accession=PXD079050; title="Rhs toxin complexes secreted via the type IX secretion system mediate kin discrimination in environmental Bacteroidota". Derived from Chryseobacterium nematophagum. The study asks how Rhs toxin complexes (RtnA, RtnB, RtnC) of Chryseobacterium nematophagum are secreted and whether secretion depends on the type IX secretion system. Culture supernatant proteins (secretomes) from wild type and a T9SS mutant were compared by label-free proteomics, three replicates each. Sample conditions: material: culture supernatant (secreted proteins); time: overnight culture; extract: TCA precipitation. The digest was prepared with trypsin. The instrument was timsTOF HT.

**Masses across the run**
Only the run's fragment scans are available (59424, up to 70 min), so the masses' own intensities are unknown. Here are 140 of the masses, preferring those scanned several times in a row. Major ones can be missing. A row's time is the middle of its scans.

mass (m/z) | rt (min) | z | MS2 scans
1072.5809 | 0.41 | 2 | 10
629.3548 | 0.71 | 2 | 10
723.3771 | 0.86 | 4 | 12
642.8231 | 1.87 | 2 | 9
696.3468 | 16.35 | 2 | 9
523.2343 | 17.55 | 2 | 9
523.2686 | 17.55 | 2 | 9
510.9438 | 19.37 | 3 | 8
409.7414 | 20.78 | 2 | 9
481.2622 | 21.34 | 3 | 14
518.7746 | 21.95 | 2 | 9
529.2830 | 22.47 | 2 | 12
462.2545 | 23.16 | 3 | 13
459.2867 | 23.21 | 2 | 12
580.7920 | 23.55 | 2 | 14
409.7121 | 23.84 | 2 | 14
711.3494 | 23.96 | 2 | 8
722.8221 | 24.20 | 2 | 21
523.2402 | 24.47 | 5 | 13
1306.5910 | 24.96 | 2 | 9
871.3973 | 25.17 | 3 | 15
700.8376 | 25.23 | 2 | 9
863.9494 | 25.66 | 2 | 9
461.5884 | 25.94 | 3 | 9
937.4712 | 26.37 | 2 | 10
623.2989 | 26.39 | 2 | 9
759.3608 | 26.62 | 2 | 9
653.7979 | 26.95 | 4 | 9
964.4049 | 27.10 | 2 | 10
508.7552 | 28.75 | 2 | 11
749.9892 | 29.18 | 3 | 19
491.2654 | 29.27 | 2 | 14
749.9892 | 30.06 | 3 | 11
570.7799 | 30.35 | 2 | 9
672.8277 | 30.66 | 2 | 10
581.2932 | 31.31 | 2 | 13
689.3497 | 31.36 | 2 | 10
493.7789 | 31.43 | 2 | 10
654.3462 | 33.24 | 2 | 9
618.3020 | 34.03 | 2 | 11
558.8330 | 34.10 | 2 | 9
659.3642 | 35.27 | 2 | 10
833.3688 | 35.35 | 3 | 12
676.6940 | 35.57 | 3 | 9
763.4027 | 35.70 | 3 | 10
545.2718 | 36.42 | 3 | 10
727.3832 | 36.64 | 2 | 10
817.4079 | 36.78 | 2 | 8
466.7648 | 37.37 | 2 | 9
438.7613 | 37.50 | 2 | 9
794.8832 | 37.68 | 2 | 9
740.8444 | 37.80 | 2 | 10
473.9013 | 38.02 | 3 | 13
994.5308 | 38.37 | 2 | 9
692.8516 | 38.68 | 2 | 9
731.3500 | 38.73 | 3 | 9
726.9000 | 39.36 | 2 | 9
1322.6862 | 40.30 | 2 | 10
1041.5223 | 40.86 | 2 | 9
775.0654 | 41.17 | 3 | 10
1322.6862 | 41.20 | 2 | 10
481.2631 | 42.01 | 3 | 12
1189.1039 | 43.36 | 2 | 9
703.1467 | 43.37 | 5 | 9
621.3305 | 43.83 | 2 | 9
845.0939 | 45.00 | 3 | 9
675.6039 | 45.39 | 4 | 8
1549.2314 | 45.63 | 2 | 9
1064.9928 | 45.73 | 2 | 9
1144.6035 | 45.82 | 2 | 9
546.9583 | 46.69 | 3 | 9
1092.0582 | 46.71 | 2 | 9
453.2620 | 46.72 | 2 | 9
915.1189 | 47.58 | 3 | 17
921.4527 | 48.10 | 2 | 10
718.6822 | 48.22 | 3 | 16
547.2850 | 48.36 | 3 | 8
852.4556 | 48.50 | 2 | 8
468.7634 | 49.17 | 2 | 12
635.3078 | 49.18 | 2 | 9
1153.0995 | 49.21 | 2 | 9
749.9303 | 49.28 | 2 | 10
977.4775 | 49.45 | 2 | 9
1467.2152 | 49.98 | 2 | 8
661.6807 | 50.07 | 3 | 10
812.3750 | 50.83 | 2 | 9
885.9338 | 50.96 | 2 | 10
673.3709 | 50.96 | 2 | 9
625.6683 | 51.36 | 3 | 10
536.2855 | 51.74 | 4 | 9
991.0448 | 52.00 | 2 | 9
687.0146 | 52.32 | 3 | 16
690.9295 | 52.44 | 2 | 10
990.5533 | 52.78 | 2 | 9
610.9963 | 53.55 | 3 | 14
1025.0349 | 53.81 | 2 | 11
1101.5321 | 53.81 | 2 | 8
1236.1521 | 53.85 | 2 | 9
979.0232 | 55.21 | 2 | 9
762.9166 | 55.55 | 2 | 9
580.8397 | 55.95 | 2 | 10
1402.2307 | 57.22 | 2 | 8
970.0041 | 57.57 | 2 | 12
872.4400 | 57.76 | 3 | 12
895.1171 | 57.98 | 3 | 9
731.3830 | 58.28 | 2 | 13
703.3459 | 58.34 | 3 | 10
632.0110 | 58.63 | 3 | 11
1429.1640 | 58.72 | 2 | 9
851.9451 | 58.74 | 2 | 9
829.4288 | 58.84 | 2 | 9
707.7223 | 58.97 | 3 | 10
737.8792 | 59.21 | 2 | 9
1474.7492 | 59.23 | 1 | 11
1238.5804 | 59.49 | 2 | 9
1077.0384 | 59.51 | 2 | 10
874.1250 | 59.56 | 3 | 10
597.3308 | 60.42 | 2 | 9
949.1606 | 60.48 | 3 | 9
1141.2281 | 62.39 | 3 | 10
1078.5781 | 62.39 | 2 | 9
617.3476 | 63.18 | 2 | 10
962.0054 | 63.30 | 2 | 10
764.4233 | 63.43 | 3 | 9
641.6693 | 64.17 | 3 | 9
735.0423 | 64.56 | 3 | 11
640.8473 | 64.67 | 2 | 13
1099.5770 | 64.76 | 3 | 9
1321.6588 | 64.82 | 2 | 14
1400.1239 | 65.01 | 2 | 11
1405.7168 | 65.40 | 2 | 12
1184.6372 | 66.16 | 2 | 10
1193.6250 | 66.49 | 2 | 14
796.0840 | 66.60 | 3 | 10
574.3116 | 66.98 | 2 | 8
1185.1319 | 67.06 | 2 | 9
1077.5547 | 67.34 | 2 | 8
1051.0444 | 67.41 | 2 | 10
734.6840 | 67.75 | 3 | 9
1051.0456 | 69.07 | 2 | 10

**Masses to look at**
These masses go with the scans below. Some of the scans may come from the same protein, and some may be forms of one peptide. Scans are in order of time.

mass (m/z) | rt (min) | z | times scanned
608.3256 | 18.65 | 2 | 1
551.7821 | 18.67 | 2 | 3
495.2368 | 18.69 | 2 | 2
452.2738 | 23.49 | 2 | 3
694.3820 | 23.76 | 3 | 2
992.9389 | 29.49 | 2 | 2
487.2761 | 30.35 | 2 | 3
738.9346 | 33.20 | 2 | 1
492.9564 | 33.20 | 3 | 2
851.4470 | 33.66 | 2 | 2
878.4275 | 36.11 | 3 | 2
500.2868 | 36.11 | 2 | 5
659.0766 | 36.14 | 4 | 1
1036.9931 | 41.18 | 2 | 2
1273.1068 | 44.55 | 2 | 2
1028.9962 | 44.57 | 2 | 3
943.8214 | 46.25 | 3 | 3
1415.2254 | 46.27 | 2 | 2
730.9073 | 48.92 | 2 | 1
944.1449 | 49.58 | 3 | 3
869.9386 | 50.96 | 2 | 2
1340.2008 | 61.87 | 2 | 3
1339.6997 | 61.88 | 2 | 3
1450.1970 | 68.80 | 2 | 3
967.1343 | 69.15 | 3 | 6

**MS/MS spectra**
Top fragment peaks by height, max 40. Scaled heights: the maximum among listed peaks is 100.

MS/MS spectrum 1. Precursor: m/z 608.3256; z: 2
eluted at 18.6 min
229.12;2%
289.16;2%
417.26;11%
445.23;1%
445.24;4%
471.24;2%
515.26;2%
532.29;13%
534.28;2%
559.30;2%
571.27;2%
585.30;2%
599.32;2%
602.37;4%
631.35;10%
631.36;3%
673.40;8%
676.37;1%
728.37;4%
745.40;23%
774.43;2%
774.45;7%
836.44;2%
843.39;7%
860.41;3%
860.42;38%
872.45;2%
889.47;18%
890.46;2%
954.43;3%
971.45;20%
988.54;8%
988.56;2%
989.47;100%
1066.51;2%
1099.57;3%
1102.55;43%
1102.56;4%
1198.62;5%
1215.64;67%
Assignment: IIEDNVDKNR
Reliability: high
From: 3-oxoacyl-[acyl-carrier-protein] synthase 2 (fabF, A0A3M7L5S0)
Ion assignments: y2 = 289.16 | y3 = 417.26 | b4 = 471.24 | y4-NH3 = 515.26 | y4 = 532.29 | b5 = 585.30 | precursor-H2O 2+ = 599.32 | y5 = 631.35 | y6-NH3 = 728.37 | y6 = 745.40 | y7-NH3 = 843.39 | y7 = 860.42 | y8-H2O = 971.45 | y8 = 989.47 | y9 = 1102.55 | precursor = 1215.64

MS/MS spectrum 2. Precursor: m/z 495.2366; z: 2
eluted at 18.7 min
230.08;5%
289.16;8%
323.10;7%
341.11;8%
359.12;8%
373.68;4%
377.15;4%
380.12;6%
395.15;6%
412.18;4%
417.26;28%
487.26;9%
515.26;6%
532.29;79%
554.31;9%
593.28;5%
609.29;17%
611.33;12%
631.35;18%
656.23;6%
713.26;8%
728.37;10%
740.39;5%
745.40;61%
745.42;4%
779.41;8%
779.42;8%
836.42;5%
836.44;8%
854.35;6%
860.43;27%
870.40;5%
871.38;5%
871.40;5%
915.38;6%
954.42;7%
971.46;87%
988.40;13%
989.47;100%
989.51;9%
Compared with scan 1, this peptide measures about 226.18 Da lighter. Recurring here: that scan's y2, y3, y4, y5, y6 and y7. Shifted by that mass: that scan's b5 to 359.12 (b3 here).
Assignment: EDNVDKNR
Reliability: high
From: 3-oxoacyl-[acyl-carrier-protein] synthase 2 (fabF, A0A3M7L5S0)
Ion assignments: internal DN = 230.08 | y2 = 289.16 | b3-H2O = 341.11 | b3 = 359.12 | y3 = 417.26 | y4-NH3 = 515.26 | y4 = 532.29 | y5 = 631.35 | y6-NH3 = 728.37 | y6 = 745.40 | y7 = 860.43 | precursor = 989.47

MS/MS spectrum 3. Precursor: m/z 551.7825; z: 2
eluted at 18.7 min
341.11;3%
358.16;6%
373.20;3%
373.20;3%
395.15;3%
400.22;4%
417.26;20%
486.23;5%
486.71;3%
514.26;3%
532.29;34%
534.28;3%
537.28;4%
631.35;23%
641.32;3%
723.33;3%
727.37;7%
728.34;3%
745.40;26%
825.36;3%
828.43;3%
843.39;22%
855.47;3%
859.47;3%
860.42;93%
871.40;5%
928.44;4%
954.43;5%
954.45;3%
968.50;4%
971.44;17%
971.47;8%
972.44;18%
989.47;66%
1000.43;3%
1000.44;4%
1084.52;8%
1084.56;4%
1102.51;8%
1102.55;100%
Against scan 1, the neutral mass is about 113.09 Da lighter. Shared peaks include scan 1's y3, y4, y5, y6, y7 and y8. Moved by the same mass: that scan's b4 to 358.16 (b3 here).
Assignment: IEDNVDKNR
Reliability: high
From: 3-oxoacyl-[acyl-carrier-protein] synthase 2 (fabF, A0A3M7L5S0)
Ion assignments: b3 = 358.16 | y6 2+ = 373.20 | y3 = 417.26 | y8-H2O 2+ = 486.23 | y4 = 532.29 | y5 = 631.35 | y6 = 745.40 | y7-NH3 = 843.39 | y7 = 860.42 | b8 = 928.44 | y8-H2O = 971.44 | y8-NH3 = 972.44 | y8 = 989.47 | precursor = 1102.55

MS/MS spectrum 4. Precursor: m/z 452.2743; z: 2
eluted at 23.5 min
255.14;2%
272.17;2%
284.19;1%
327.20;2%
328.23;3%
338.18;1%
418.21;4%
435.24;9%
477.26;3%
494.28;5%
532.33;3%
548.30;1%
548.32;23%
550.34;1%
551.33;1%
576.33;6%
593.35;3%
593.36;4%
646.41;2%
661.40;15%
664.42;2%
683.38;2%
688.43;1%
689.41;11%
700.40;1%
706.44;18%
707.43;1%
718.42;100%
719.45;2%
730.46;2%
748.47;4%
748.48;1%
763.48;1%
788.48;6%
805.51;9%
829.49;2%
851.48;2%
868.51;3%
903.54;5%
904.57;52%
Assignment: GKGLLYPR
Reliability: high
From: Uncharacterized protein (D1632_15980, A0A3M7L8X8)
Ion assignments: y2-NH3 = 255.14 | y2 = 272.17 | internal GLL = 284.19 | y3-NH3 = 418.21 | y3 = 435.24 | y4 = 548.32 | y5 = 661.40 | y6 = 718.42 | y7-NH3 = 829.49 | precursor = 903.54

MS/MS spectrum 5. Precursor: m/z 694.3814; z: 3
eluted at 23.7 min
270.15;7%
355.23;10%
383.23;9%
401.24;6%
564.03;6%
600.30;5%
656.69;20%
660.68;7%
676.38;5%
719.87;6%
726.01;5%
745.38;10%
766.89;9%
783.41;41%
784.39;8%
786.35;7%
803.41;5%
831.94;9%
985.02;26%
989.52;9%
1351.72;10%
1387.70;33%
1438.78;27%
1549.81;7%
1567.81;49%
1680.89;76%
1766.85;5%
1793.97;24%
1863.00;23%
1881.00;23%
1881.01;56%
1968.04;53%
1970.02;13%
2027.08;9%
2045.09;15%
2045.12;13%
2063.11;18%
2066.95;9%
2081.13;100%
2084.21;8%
Assignment: LSSILESPKHNTEEKLQK
Reliability: high
From: GAF domain-containing protein (D1631_13760, A0A3M7TH74)
Ion assignments: b3-H2O = 270.15 | b4-H2O = 383.23 | b4 = 401.24 | y17 3+ = 656.69 | y11 2+ = 676.38 | b14 2+ = 783.41 | y14-H2O 2+ = 831.94 | y8 = 989.52 | y11 = 1351.72 | y12 = 1438.78 | y13-H2O = 1549.81 | y13 = 1567.81 | y14 = 1680.89 | y15 = 1793.97 | y16-H2O = 1863.00 | y16 = 1881.01 | y17 = 1968.04 | precursor = 2081.13

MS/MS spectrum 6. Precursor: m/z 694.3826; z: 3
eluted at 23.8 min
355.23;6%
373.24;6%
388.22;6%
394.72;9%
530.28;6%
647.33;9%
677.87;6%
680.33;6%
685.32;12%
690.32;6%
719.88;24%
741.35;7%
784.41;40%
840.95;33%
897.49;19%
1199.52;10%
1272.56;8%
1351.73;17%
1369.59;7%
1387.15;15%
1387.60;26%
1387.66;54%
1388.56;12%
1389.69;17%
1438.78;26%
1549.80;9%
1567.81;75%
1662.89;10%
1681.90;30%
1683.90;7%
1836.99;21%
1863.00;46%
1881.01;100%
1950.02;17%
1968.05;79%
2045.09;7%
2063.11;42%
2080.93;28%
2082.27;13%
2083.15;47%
The same precursor as scan 5 and at about the same time. Recurring here: scan 5's y11, y12, y13, y16 and y17.
Assignment: LSSILESPKHNTEEKLQK
Reliability: fairly high
From: GAF domain-containing protein (D1631_13760, A0A3M7TH74)
Ion assignments: y12 2+ = 719.88 | y13 2+ = 784.41 | y14 2+ = 840.95 | y15 2+ = 897.49 | y11 = 1351.73 | y12 = 1438.78 | y13-H2O = 1549.80 | y13 = 1567.81 | y14-H2O = 1662.89 | y16-H2O = 1863.00 | y16 = 1881.01 | y17-H2O = 1950.02 | y17 = 1968.05

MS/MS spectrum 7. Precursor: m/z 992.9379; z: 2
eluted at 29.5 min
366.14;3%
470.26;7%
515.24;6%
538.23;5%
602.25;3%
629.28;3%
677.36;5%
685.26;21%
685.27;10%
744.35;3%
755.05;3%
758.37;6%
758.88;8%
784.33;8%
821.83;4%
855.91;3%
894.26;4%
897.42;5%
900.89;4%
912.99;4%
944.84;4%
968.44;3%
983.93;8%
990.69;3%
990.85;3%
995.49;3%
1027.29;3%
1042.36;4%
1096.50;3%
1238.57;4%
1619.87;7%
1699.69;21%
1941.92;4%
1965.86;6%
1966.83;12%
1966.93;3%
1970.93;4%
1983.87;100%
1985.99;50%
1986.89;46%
Assignment: SVVGGDGGDTGDALVM[+15.9949]C[+57.0215]GSSK
Reliability: fairly high
From: Uncharacterized protein (D1632_15980, A0A3M7L8X8)
Ion assignments: b6 = 515.24 | y5 = 538.23 | b8 = 629.28 | y6 = 685.26 | y7 = 784.33 | y17 2+ = 821.83 | y8 = 897.42 | y9 = 968.44 | precursor-H2O 2+ = 983.93 | y18 = 1699.69

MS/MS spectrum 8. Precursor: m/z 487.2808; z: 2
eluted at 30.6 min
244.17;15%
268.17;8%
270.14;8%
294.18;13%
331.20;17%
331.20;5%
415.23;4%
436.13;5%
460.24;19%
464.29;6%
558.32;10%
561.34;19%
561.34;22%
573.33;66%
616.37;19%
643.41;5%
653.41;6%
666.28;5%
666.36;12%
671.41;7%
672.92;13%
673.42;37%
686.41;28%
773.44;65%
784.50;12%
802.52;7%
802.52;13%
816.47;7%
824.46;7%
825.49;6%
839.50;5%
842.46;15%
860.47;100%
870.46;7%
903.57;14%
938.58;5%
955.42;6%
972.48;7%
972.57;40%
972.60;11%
Relative to scan 5, the neutral mass is about 1107.58 Da lighter. Moved by the same mass: scan 5's y12 to 331.20 (y3 here), y13 to 460.24 (y4 here), y14 to 573.33 (y5 here), y15 to 686.41 (y6 here), y16 to 773.44 (y7 here).
Assignment: LSSILESPK
Reliability: high
From: GAF domain-containing protein (D1631_13760, A0A3M7TH74)
Ion assignments: y2 = 244.17 | b3-H2O = 270.14 | y3 = 331.20 | y4 = 460.24 | y5 = 573.33 | y6 = 686.41 | y7 = 773.44 | y8-H2O = 842.46 | y8 = 860.47

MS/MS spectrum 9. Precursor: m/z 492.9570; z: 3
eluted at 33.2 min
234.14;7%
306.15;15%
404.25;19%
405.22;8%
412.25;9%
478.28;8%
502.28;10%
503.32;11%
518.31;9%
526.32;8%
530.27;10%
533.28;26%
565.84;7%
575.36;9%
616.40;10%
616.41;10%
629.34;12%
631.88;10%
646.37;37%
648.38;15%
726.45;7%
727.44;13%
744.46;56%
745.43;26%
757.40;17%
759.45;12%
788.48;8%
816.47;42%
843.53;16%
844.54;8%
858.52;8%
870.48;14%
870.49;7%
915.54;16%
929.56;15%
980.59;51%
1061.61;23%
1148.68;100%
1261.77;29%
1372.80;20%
Assignment: SQLPAHVQLVAVSK
Reliability: high
From: Pyridoxal phosphate homeostasis protein (D1632_10105, A0A3M7LAZ3)
Ion assignments: y2 = 234.14 | y4 = 404.25 | internal PAHV = 405.22 | y5 = 503.32 | y10 2+ = 526.32 | internal PAHVQ = 533.28 | y11-H2O 2+ = 565.84 | y6 = 616.40 | internal PAHVQL = 646.37 | y7-H2O = 726.45 | y7-NH3 = 727.44 | y7 = 744.46 | y8 = 843.53 | y9 = 980.59 | y11 = 1148.68 | y12 = 1261.77 | y13-NH3 = 1372.80

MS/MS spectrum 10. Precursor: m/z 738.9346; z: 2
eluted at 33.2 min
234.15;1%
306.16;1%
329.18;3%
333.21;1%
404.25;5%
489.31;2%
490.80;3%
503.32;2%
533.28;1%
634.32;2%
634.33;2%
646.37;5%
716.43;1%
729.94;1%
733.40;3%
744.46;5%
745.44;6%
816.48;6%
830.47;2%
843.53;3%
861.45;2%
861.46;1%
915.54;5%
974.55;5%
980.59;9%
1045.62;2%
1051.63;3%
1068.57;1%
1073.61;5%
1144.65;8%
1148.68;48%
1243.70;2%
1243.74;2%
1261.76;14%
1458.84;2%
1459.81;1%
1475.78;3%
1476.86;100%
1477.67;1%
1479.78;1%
The same neutral mass as scan 9, in a different charge state and at about the same time. Shared peaks include scan 9's y2, y4, y5, y7, y8, y9, y11 and y12.
Assignment: SQLPAHVQLVAVSK
Reliability: high
From: Pyridoxal phosphate homeostasis protein (D1632_10105, A0A3M7LAZ3)
Ion assignments: y2 = 234.15 | internal PAH = 306.16 | b3 = 329.18 | y3 = 333.21 | y4 = 404.25 | y9 2+ = 490.80 | y5 = 503.32 | internal PAHVQ = 533.28 | b6 = 634.33 | internal PAHVQL = 646.37 | b7 = 733.40 | y7 = 744.46 | y8 = 843.53 | b8 = 861.46 | b9 = 974.55 | y9 = 980.59 | a10 = 1045.62 | y10 = 1051.63 | b10 = 1073.61 | b11 = 1144.65 | y11 = 1148.68 | y12 = 1261.76 | precursor = 1476.86

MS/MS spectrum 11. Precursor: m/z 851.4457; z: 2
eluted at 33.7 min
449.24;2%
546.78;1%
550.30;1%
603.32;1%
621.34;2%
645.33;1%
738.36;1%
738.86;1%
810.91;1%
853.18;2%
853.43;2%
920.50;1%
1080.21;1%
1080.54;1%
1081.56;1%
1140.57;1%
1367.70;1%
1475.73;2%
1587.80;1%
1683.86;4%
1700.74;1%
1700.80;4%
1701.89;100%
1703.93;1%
Assignment: LLGEHAYDIQINSTK
Reliability: fairly high
From: 3-oxoacyl-[acyl-carrier-protein] synthase 2 (fabF, A0A3M7L5S0)
Ion assignments: y4 = 449.24 | b5 = 550.30 | b6-H2O = 603.32 | b6 = 621.34 | y11 2+ = 645.33 | y13 2+ = 738.36 | y13 2+ iso1 = 738.86 | y9 = 1081.56 | b10 = 1140.57 | b12 = 1367.70 | y13 = 1475.73 | precursor = 1701.89

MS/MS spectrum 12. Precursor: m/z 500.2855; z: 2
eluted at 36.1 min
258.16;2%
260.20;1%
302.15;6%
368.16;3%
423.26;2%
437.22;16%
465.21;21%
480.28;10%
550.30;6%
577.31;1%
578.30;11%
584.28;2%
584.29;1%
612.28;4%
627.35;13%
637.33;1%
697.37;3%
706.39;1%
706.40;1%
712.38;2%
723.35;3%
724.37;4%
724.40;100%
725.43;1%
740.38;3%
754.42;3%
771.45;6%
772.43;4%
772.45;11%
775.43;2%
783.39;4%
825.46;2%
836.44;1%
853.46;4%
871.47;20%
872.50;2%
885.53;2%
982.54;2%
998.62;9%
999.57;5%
Assignment: unidentified

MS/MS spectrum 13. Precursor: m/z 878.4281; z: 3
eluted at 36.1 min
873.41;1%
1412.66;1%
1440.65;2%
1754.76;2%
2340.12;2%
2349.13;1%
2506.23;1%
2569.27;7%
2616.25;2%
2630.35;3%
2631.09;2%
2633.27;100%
Assignment: GGGLSADAHHMTAPHPEGLGAYLVM[+15.9949]K
Reliability: low
From: 3-oxoacyl-[acyl-carrier-protein] synthase 2 (fabF, A0A3M7L5S0), if the peptide is right
Ion assignments: a15 = 1412.66 | b15 = 1440.65 | b24 = 2340.12 | y22 = 2349.13 | precursor = 2633.27

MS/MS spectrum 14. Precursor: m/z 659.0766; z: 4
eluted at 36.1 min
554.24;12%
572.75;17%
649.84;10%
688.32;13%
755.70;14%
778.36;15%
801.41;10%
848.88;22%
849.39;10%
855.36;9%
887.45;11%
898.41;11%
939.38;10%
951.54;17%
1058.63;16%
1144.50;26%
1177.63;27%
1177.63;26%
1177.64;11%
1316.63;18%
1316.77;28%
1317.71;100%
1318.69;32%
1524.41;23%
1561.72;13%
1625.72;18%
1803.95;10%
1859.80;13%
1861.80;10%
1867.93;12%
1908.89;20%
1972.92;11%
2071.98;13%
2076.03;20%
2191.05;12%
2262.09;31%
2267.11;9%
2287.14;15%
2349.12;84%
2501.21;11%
Assignment: GGGLSADAHHM[+15.9949]TAPHPEGLGAYLVMK
Reliability: fairly high
From: 3-oxoacyl-[acyl-carrier-protein] synthase 2 (fabF, A0A3M7L5S0)
Ion assignments: y9 = 951.54 | y11 = 1177.63 | y17 = 1867.93 | y19 = 2076.03 | y20 = 2191.05 | y21 = 2262.09 | y22 = 2349.12 | y24-H2O = 2501.21

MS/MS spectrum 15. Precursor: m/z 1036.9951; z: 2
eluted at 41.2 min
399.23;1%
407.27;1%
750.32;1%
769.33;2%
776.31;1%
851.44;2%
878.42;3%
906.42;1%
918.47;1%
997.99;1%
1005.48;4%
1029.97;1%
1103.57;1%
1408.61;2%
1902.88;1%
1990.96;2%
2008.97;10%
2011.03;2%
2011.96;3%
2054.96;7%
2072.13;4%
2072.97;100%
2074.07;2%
Assignment: VAM[+15.9949]SNTFGFGGHNAC[+57.0215]VLFK
Reliability: low
From: 3-oxoacyl-[acyl-carrier-protein] synthase 2 (fabF, A0A3M7L5S0), if the peptide is right
Ion assignments: y3 = 407.27 | b7-NH3 = 750.32 | y7 = 851.44 | y16 2+ = 878.42 | y17 = 1902.88 | precursor = 2072.97

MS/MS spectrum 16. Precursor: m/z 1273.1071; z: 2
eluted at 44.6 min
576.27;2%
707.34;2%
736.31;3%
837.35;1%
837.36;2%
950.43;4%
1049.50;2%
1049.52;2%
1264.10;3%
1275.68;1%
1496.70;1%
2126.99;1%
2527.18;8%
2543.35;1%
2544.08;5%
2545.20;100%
Assignment: TGLFSNSPTNYGSAVVLTC[+57.0215]GSNGNK
Reliability: fairly high
From: Uncharacterized protein (D1632_15980, A0A3M7L8X8)
Ion assignments: y6 = 576.27 | b7 = 707.34 | y7 = 736.31 | y8 = 837.35 | y9 = 950.43 | y10 = 1049.50 | precursor-H2O 2+ = 1264.10 | b15 = 1496.70 | y21 = 2126.99 | precursor = 2545.20

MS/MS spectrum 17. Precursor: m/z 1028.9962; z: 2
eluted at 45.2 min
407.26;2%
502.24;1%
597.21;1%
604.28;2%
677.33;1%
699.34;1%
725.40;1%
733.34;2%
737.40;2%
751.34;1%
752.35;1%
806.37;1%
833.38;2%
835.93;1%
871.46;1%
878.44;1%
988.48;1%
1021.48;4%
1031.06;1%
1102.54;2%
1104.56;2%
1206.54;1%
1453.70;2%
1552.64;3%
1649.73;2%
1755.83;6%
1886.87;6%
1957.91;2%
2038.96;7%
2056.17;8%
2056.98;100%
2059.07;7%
Assignment: VAMSNTFGFGGHNAC[+57.0215]VLFK
Reliability: high
From: 3-oxoacyl-[acyl-carrier-protein] synthase 2 (fabF, A0A3M7L5S0)
Ion assignments: y3 = 407.26 | b6 = 604.28 | b7-H2O = 733.34 | y6 = 737.40 | b7 = 751.34 | y10 = 1102.54 | b12 = 1206.54 | y13 = 1453.70 | y16 = 1755.83 | y17 = 1886.87 | y18 = 1957.91 | precursor = 2056.98

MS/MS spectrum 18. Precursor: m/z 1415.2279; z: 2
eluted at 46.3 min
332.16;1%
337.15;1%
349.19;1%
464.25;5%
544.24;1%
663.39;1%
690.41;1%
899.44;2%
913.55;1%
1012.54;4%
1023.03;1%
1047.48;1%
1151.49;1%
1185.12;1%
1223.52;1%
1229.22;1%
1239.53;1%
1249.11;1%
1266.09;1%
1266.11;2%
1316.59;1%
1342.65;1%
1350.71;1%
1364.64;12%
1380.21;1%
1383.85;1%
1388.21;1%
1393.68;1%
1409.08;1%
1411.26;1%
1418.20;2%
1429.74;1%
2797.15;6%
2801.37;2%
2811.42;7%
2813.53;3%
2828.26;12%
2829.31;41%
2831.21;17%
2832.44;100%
Assignment: NGEKDELILGPYVGAETDHTIIPYGK
Reliability: low
From: GAF domain-containing protein (D1631_13760, A0A3M7TH74), if the peptide is right
Ion assignments: y3-H2O = 349.19 | y4 = 464.25 | b5 = 544.24 | y6 = 690.41 | b8 = 899.44 | b9 = 1012.54

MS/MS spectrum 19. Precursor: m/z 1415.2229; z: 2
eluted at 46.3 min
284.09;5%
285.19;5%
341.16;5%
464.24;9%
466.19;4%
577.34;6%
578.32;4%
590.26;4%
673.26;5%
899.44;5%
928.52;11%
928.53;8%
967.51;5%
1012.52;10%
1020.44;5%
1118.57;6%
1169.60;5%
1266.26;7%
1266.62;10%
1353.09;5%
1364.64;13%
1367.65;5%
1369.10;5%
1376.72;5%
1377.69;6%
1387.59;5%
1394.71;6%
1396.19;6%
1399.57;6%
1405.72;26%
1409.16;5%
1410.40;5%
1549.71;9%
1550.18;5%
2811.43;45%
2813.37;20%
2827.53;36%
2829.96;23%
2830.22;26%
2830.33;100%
Assignment: NGEKDELILGPYVGAETDHTIIPYGK
Reliability: low
From: GAF domain-containing protein (D1631_13760, A0A3M7TH74), if the peptide is right
Ion assignments: b3-NH3 = 284.09 | y4 = 464.24 | y5 = 577.34 | b8 = 899.44 | y8 = 928.53 | b9 = 1012.52

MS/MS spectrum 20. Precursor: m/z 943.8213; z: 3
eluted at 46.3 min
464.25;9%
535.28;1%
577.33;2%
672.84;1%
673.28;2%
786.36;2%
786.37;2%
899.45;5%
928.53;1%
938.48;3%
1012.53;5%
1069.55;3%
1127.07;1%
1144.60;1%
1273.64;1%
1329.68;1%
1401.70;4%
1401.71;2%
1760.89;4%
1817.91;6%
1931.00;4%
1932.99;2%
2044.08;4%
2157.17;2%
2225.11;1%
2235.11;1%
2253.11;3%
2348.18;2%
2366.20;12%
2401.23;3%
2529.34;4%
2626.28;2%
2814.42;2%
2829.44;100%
Assignment: NGEKDELILGPYVGAETDHTIIPYGK
Reliability: high
From: GAF domain-containing protein (D1631_13760, A0A3M7TH74)
Ion assignments: y4 = 464.25 | b10 2+ = 535.28 | y5 = 577.33 | y12 2+ = 672.84 | b6 = 673.28 | b7 = 786.36 | b8 = 899.45 | y8 = 928.53 | b9 = 1012.53 | b10 = 1069.55 | b21 2+ = 1127.07 | y10 = 1144.60 | y11 = 1273.64 | b12 = 1329.68 | y13 = 1401.70 | y16 = 1760.89 | y17 = 1817.91 | y18 = 1931.00 | y19 = 2044.08 | y20 = 2157.17 | a21 = 2225.11 | b21-H2O = 2235.11 | b21 = 2253.11 | b22-H2O = 2348.18 | b22 = 2366.20 | y22 = 2401.23 | y23 = 2529.34 | b24 = 2626.28 | precursor = 2829.44

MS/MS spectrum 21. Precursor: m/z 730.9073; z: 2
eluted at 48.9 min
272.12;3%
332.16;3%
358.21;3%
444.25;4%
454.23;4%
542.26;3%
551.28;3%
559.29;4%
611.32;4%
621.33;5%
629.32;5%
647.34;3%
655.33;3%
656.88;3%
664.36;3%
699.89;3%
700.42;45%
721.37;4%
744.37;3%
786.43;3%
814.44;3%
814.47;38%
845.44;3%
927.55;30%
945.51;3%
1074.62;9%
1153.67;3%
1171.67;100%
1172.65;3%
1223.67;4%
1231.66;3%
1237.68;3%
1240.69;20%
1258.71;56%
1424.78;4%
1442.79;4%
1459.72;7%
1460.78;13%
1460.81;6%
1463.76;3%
Assignment: TTSPFLNPIELTK
Reliability: high
From: Carrier domain-containing protein (D1632_01785, A0A3M7LF58)
Ion assignments: b3-H2O = 272.12 | internal SPF = 332.16 | internal NPIE = 454.23 | b6-H2O = 629.32 | b6 = 647.34 | y6 = 700.42 | y7 = 814.47 | y8 = 927.55 | y9 = 1074.62 | y10-H2O = 1153.67 | y10 = 1171.67 | y11-H2O = 1240.69 | y11 = 1258.71 | precursor = 1460.81

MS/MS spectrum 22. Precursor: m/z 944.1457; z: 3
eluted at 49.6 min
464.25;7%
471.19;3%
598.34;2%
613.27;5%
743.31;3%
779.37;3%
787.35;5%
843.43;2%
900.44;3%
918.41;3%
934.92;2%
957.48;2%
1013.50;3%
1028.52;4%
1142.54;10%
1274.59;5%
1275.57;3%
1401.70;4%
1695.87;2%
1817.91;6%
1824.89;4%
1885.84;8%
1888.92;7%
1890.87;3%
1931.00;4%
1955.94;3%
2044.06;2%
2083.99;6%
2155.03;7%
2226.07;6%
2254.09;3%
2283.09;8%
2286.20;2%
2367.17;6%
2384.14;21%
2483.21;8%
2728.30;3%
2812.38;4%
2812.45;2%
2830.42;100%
Relative to scan 20, this peptide measures about 0.97 Da heavier. Shared peaks include scan 20's y4, y13, y17, y18 and y19. Moved by the same mass: that scan's b7 to 787.35, b8 to 900.44, b21 to 2254.09, b22 to 2367.17.
Assignment: N[+0.9840]GEKDELILGPYVGAETDHTIIPYGK
Reliability: medium
From: GAF domain-containing protein (D1631_13760, A0A3M7TH74), if the peptide is right
Ion assignments: y4 = 464.25 | b7 = 787.35 | b8 = 900.44 | y18-NH3 2+ = 957.48 | y13 = 1401.70 | y17 = 1817.91 | y18 = 1931.00 | y19 = 2044.06 | b21 = 2254.09 | y21 = 2286.20 | b22 = 2367.17 | precursor = 2830.42

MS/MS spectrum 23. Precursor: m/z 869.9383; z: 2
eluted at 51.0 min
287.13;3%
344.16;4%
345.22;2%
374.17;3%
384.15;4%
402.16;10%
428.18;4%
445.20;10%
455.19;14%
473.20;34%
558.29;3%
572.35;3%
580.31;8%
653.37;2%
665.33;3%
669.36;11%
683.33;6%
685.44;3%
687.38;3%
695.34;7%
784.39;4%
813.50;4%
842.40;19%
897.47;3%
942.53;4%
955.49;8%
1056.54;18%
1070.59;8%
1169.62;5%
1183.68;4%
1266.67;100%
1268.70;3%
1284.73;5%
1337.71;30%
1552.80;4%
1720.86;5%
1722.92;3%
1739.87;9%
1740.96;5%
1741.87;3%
Assignment: GESGAAPITLFDATNFK
Reliability: high
From: 3-oxoacyl-[acyl-carrier-protein] synthase 2 (fabF, A0A3M7L5S0)
Ion assignments: internal ATN = 287.13 | a5 = 374.17 | b5-H2O = 384.15 | b5 = 402.16 | a6 = 445.20 | b6-H2O = 455.19 | b6 = 473.20 | y5 = 580.31 | b8-H2O = 665.33 | y12 2+ = 669.36 | b8 = 683.33 | y6 = 695.34 | b9 = 784.39 | y7 = 842.40 | b10 = 897.47 | y8 = 955.49 | y9 = 1056.54 | y10 = 1169.62 | y11 = 1266.67 | y12 = 1337.71 | y15 = 1552.80

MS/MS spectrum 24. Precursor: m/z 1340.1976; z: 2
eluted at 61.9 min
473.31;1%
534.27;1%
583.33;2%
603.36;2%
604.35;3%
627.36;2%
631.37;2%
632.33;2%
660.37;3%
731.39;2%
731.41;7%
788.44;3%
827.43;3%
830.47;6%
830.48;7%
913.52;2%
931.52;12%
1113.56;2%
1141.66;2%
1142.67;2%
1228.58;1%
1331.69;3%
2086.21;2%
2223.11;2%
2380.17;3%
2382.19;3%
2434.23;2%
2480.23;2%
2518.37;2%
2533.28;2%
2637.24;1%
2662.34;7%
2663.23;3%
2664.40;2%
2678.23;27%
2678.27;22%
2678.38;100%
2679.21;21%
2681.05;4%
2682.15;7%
Assignment: VVVTGFGAVTPIGNNATEYWENLVK as its M+1 isotope
Reliability: low
Lower-ranked matches: VVVTGFGAVTPIGNN[+0.9840]ATEYWENLVK [very low]; VVVTGFGAVTPIGN[+0.9840]NATEYWENLVK [very low]
From: 3-oxoacyl-[acyl-carrier-protein] synthase 2 (fabF, A0A3M7L5S0)
Ion assignments under the best match: y4 = 473.31 | b6 = 603.36 | b7 = 660.37 | b8 = 731.41 | y6 = 788.44 | b9 = 830.48 | b10-H2O = 913.52 | b10 = 931.52 | b12 = 1141.66 | y20 = 2223.11 | y23 = 2480.23 | precursor = 2678.38

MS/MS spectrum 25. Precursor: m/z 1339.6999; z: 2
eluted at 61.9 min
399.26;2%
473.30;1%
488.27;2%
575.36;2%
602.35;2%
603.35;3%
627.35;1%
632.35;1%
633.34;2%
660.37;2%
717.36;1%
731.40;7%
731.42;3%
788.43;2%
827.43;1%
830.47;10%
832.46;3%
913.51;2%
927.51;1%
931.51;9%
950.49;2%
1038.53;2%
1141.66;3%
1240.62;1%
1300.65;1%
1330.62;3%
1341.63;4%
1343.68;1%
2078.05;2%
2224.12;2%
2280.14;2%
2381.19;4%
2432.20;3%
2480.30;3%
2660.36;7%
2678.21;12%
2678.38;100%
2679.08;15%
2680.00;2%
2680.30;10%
Assignment: VVVTGFGAVTPIGNNATEYWENLVK
Reliability: high
From: 3-oxoacyl-[acyl-carrier-protein] synthase 2 (fabF, A0A3M7L5S0)
Ion assignments: b4 = 399.26 | y4 = 473.30 | y5 = 602.35 | b6 = 603.35 | b7 = 660.37 | b8 = 731.40 | y6 = 788.43 | b9 = 830.47 | b10-H2O = 913.51 | b10 = 931.51 | y19 2+ = 1038.53 | b12 = 1141.66 | y23 2+ = 1240.62 | y21 = 2280.14 | y22 = 2381.19 | precursor = 2678.38

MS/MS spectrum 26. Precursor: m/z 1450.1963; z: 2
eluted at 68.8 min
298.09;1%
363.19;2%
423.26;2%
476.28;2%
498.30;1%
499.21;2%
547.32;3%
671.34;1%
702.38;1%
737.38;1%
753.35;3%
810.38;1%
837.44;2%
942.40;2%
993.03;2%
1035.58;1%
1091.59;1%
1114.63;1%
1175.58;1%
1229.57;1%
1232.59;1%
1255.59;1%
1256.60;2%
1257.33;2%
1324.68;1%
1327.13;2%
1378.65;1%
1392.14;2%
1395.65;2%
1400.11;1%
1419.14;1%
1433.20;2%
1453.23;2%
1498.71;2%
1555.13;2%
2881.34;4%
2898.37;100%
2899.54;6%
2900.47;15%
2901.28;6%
Assignment: ADVIVC[+57.0215]GGSEAAVTASGVGGFNAMMALSTR
Reliability: low
From: 3-oxoacyl-[acyl-carrier-protein] synthase 2 (fabF, A0A3M7L5S0), if the peptide is right
Ion assignments: y4 = 476.28 | b5 = 498.30 | y5 = 547.32 | b13 = 1229.57 | y12 = 1255.59 | y12 iso1 = 1256.60 | y15 = 1498.71

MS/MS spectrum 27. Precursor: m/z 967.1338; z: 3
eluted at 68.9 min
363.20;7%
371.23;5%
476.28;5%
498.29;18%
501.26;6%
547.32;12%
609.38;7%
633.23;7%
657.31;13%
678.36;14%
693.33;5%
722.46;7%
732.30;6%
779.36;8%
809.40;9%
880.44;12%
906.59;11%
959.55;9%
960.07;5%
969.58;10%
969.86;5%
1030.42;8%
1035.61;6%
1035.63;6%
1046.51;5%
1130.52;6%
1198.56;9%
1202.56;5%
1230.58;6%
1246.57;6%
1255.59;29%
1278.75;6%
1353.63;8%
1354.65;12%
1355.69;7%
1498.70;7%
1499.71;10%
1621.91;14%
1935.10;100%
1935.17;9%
Assignment: ADVIVC[+57.0215]GGSEAAVTASGVGGFNAMMALSTR
Reliability: fairly high
From: 3-oxoacyl-[acyl-carrier-protein] synthase 2 (fabF, A0A3M7L5S0)
Ion assignments: y3 = 363.20 | y4 = 476.28 | b5 = 498.29 | y5 = 547.32 | y6 = 678.36 | y7 = 809.40 | y8 = 880.44 | b12 = 1130.52 | y11 = 1198.56 | y12 = 1255.59 | y13 = 1354.65 | y15 = 1498.70 | y15 iso1 = 1499.71

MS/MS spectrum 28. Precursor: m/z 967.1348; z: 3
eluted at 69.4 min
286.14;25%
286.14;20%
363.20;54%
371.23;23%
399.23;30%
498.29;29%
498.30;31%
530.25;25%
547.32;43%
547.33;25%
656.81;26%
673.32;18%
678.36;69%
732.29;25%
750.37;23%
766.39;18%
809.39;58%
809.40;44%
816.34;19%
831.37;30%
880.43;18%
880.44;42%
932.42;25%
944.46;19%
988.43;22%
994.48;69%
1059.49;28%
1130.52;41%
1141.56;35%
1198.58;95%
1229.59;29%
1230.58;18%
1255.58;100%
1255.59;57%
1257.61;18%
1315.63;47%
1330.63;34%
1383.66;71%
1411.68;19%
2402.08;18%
The same precursor as scan 27. Shared peaks include that scan's b12, y3, y5, y6, y7, y8, y11 and y12.
Assignment: ADVIVC[+57.0215]GGSEAAVTASGVGGFNAMMALSTR
Reliability: high
From: 3-oxoacyl-[acyl-carrier-protein] synthase 2 (fabF, A0A3M7L5S0)
Ion assignments: b3 = 286.14 | y3 = 363.20 | a4 = 371.23 | b4 = 399.23 | b5 = 498.29 | y5 = 547.32 | y6 = 678.36 | y7 = 809.40 | y8 = 880.44 | b10 = 988.43 | y9 = 994.48 | b11 = 1059.49 | b12 = 1130.52 | y10 = 1141.56 | y11 = 1198.58 | b13 = 1229.59 | y12 = 1255.59 | b14 = 1330.63 | b15-H2O = 1383.66 | y14 = 1411.68 | y25 = 2402.08

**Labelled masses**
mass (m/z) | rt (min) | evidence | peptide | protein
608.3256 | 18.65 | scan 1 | IIEDNVDKNR | fabF
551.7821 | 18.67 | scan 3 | IEDNVDKNR | fabF
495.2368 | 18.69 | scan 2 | EDNVDKNR | fabF
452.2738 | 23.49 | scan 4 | GKGLLYPR | Uncharacterized protein (A0A3M7L8X8)
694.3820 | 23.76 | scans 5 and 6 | LSSILESPKHNTEEKLQK | GAF domain-containing protein (A0A3M7TH74)
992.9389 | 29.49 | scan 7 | SVVGGDGGDTGDALVM[+15.9949]C[+57.0215]GSSK | Uncharacterized protein (A0A3M7L8X8)
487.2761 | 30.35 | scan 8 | LSSILESPK | GAF domain-containing protein (A0A3M7TH74)
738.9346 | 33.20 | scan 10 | SQLPAHVQLVAVSK | Pyridoxal phosphate homeostasis protein (A0A3M7LAZ3)
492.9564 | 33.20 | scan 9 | SQLPAHVQLVAVSK | Pyridoxal phosphate homeostasis protein (A0A3M7LAZ3)
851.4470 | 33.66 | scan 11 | LLGEHAYDIQINSTK | fabF
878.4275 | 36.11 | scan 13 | GGGLSADAHHMTAPHPEGLGAYLVM[+15.9949]K (uncertain) | fabF, if the peptide is right
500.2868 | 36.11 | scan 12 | not assigned | -
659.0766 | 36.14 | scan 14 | GGGLSADAHHM[+15.9949]TAPHPEGLGAYLVMK | fabF
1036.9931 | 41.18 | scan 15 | VAM[+15.9949]SNTFGFGGHNAC[+57.0215]VLFK (uncertain) | fabF, if the peptide is right
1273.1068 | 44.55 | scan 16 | TGLFSNSPTNYGSAVVLTC[+57.0215]GSNGNK | Uncharacterized protein (A0A3M7L8X8)
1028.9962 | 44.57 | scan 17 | VAMSNTFGFGGHNAC[+57.0215]VLFK | fabF
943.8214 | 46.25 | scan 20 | NGEKDELILGPYVGAETDHTIIPYGK | GAF domain-containing protein (A0A3M7TH74)
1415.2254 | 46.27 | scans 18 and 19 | NGEKDELILGPYVGAETDHTIIPYGK (uncertain) | GAF domain-containing protein (A0A3M7TH74), if the peptide is right
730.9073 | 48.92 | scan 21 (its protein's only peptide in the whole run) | TTSPFLNPIELTK | Carrier domain-containing protein (A0A3M7LF58) (rests on one peptide)
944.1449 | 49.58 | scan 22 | N[+0.9840]GEKDELILGPYVGAETDHTIIPYGK (uncertain) | GAF domain-containing protein (A0A3M7TH74), if the peptide is right
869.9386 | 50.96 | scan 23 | GESGAAPITLFDATNFK | fabF
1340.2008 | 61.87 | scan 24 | VVVTGFGAVTPIGNNATEYWENLVK as its M+1 isotope (modification uncertain) | fabF
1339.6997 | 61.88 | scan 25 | VVVTGFGAVTPIGNNATEYWENLVK | fabF
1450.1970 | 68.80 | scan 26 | ADVIVC[+57.0215]GGSEAAVTASGVGGFNAMMALSTR (uncertain) | fabF, if the peptide is right
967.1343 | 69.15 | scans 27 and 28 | ADVIVC[+57.0215]GGSEAAVTASGVGGFNAMMALSTR | fabF

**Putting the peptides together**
- Scans 1, 2, 3, 11, 14, 17, 23, 24, 25, 27 and 28: 9 peptides of 3-oxoacyl-[acyl-carrier-protein] synthase 2 (fabF, A0A3M7L5S0). These scans cover residues 6-47, 91-100, 183-212, 260-285, 322-336 and 394-412 of its 414 residues. Scans 13, 15 and 26 may belong here too.
- Scans 4, 7 and 16: 3 peptides of Uncharacterized protein (D1632_15980, A0A3M7L8X8). These scans cover residues 60-67, 457-477 and 571-595 of its 670 residues.
- Scans 5, 6, 8 and 20: 3 peptides of GAF domain-containing protein (D1631_13760, A0A3M7TH74). These scans cover residues 8-25 and 46-71 of its 149 residues. Scans 18, 19 and 22 may belong here too.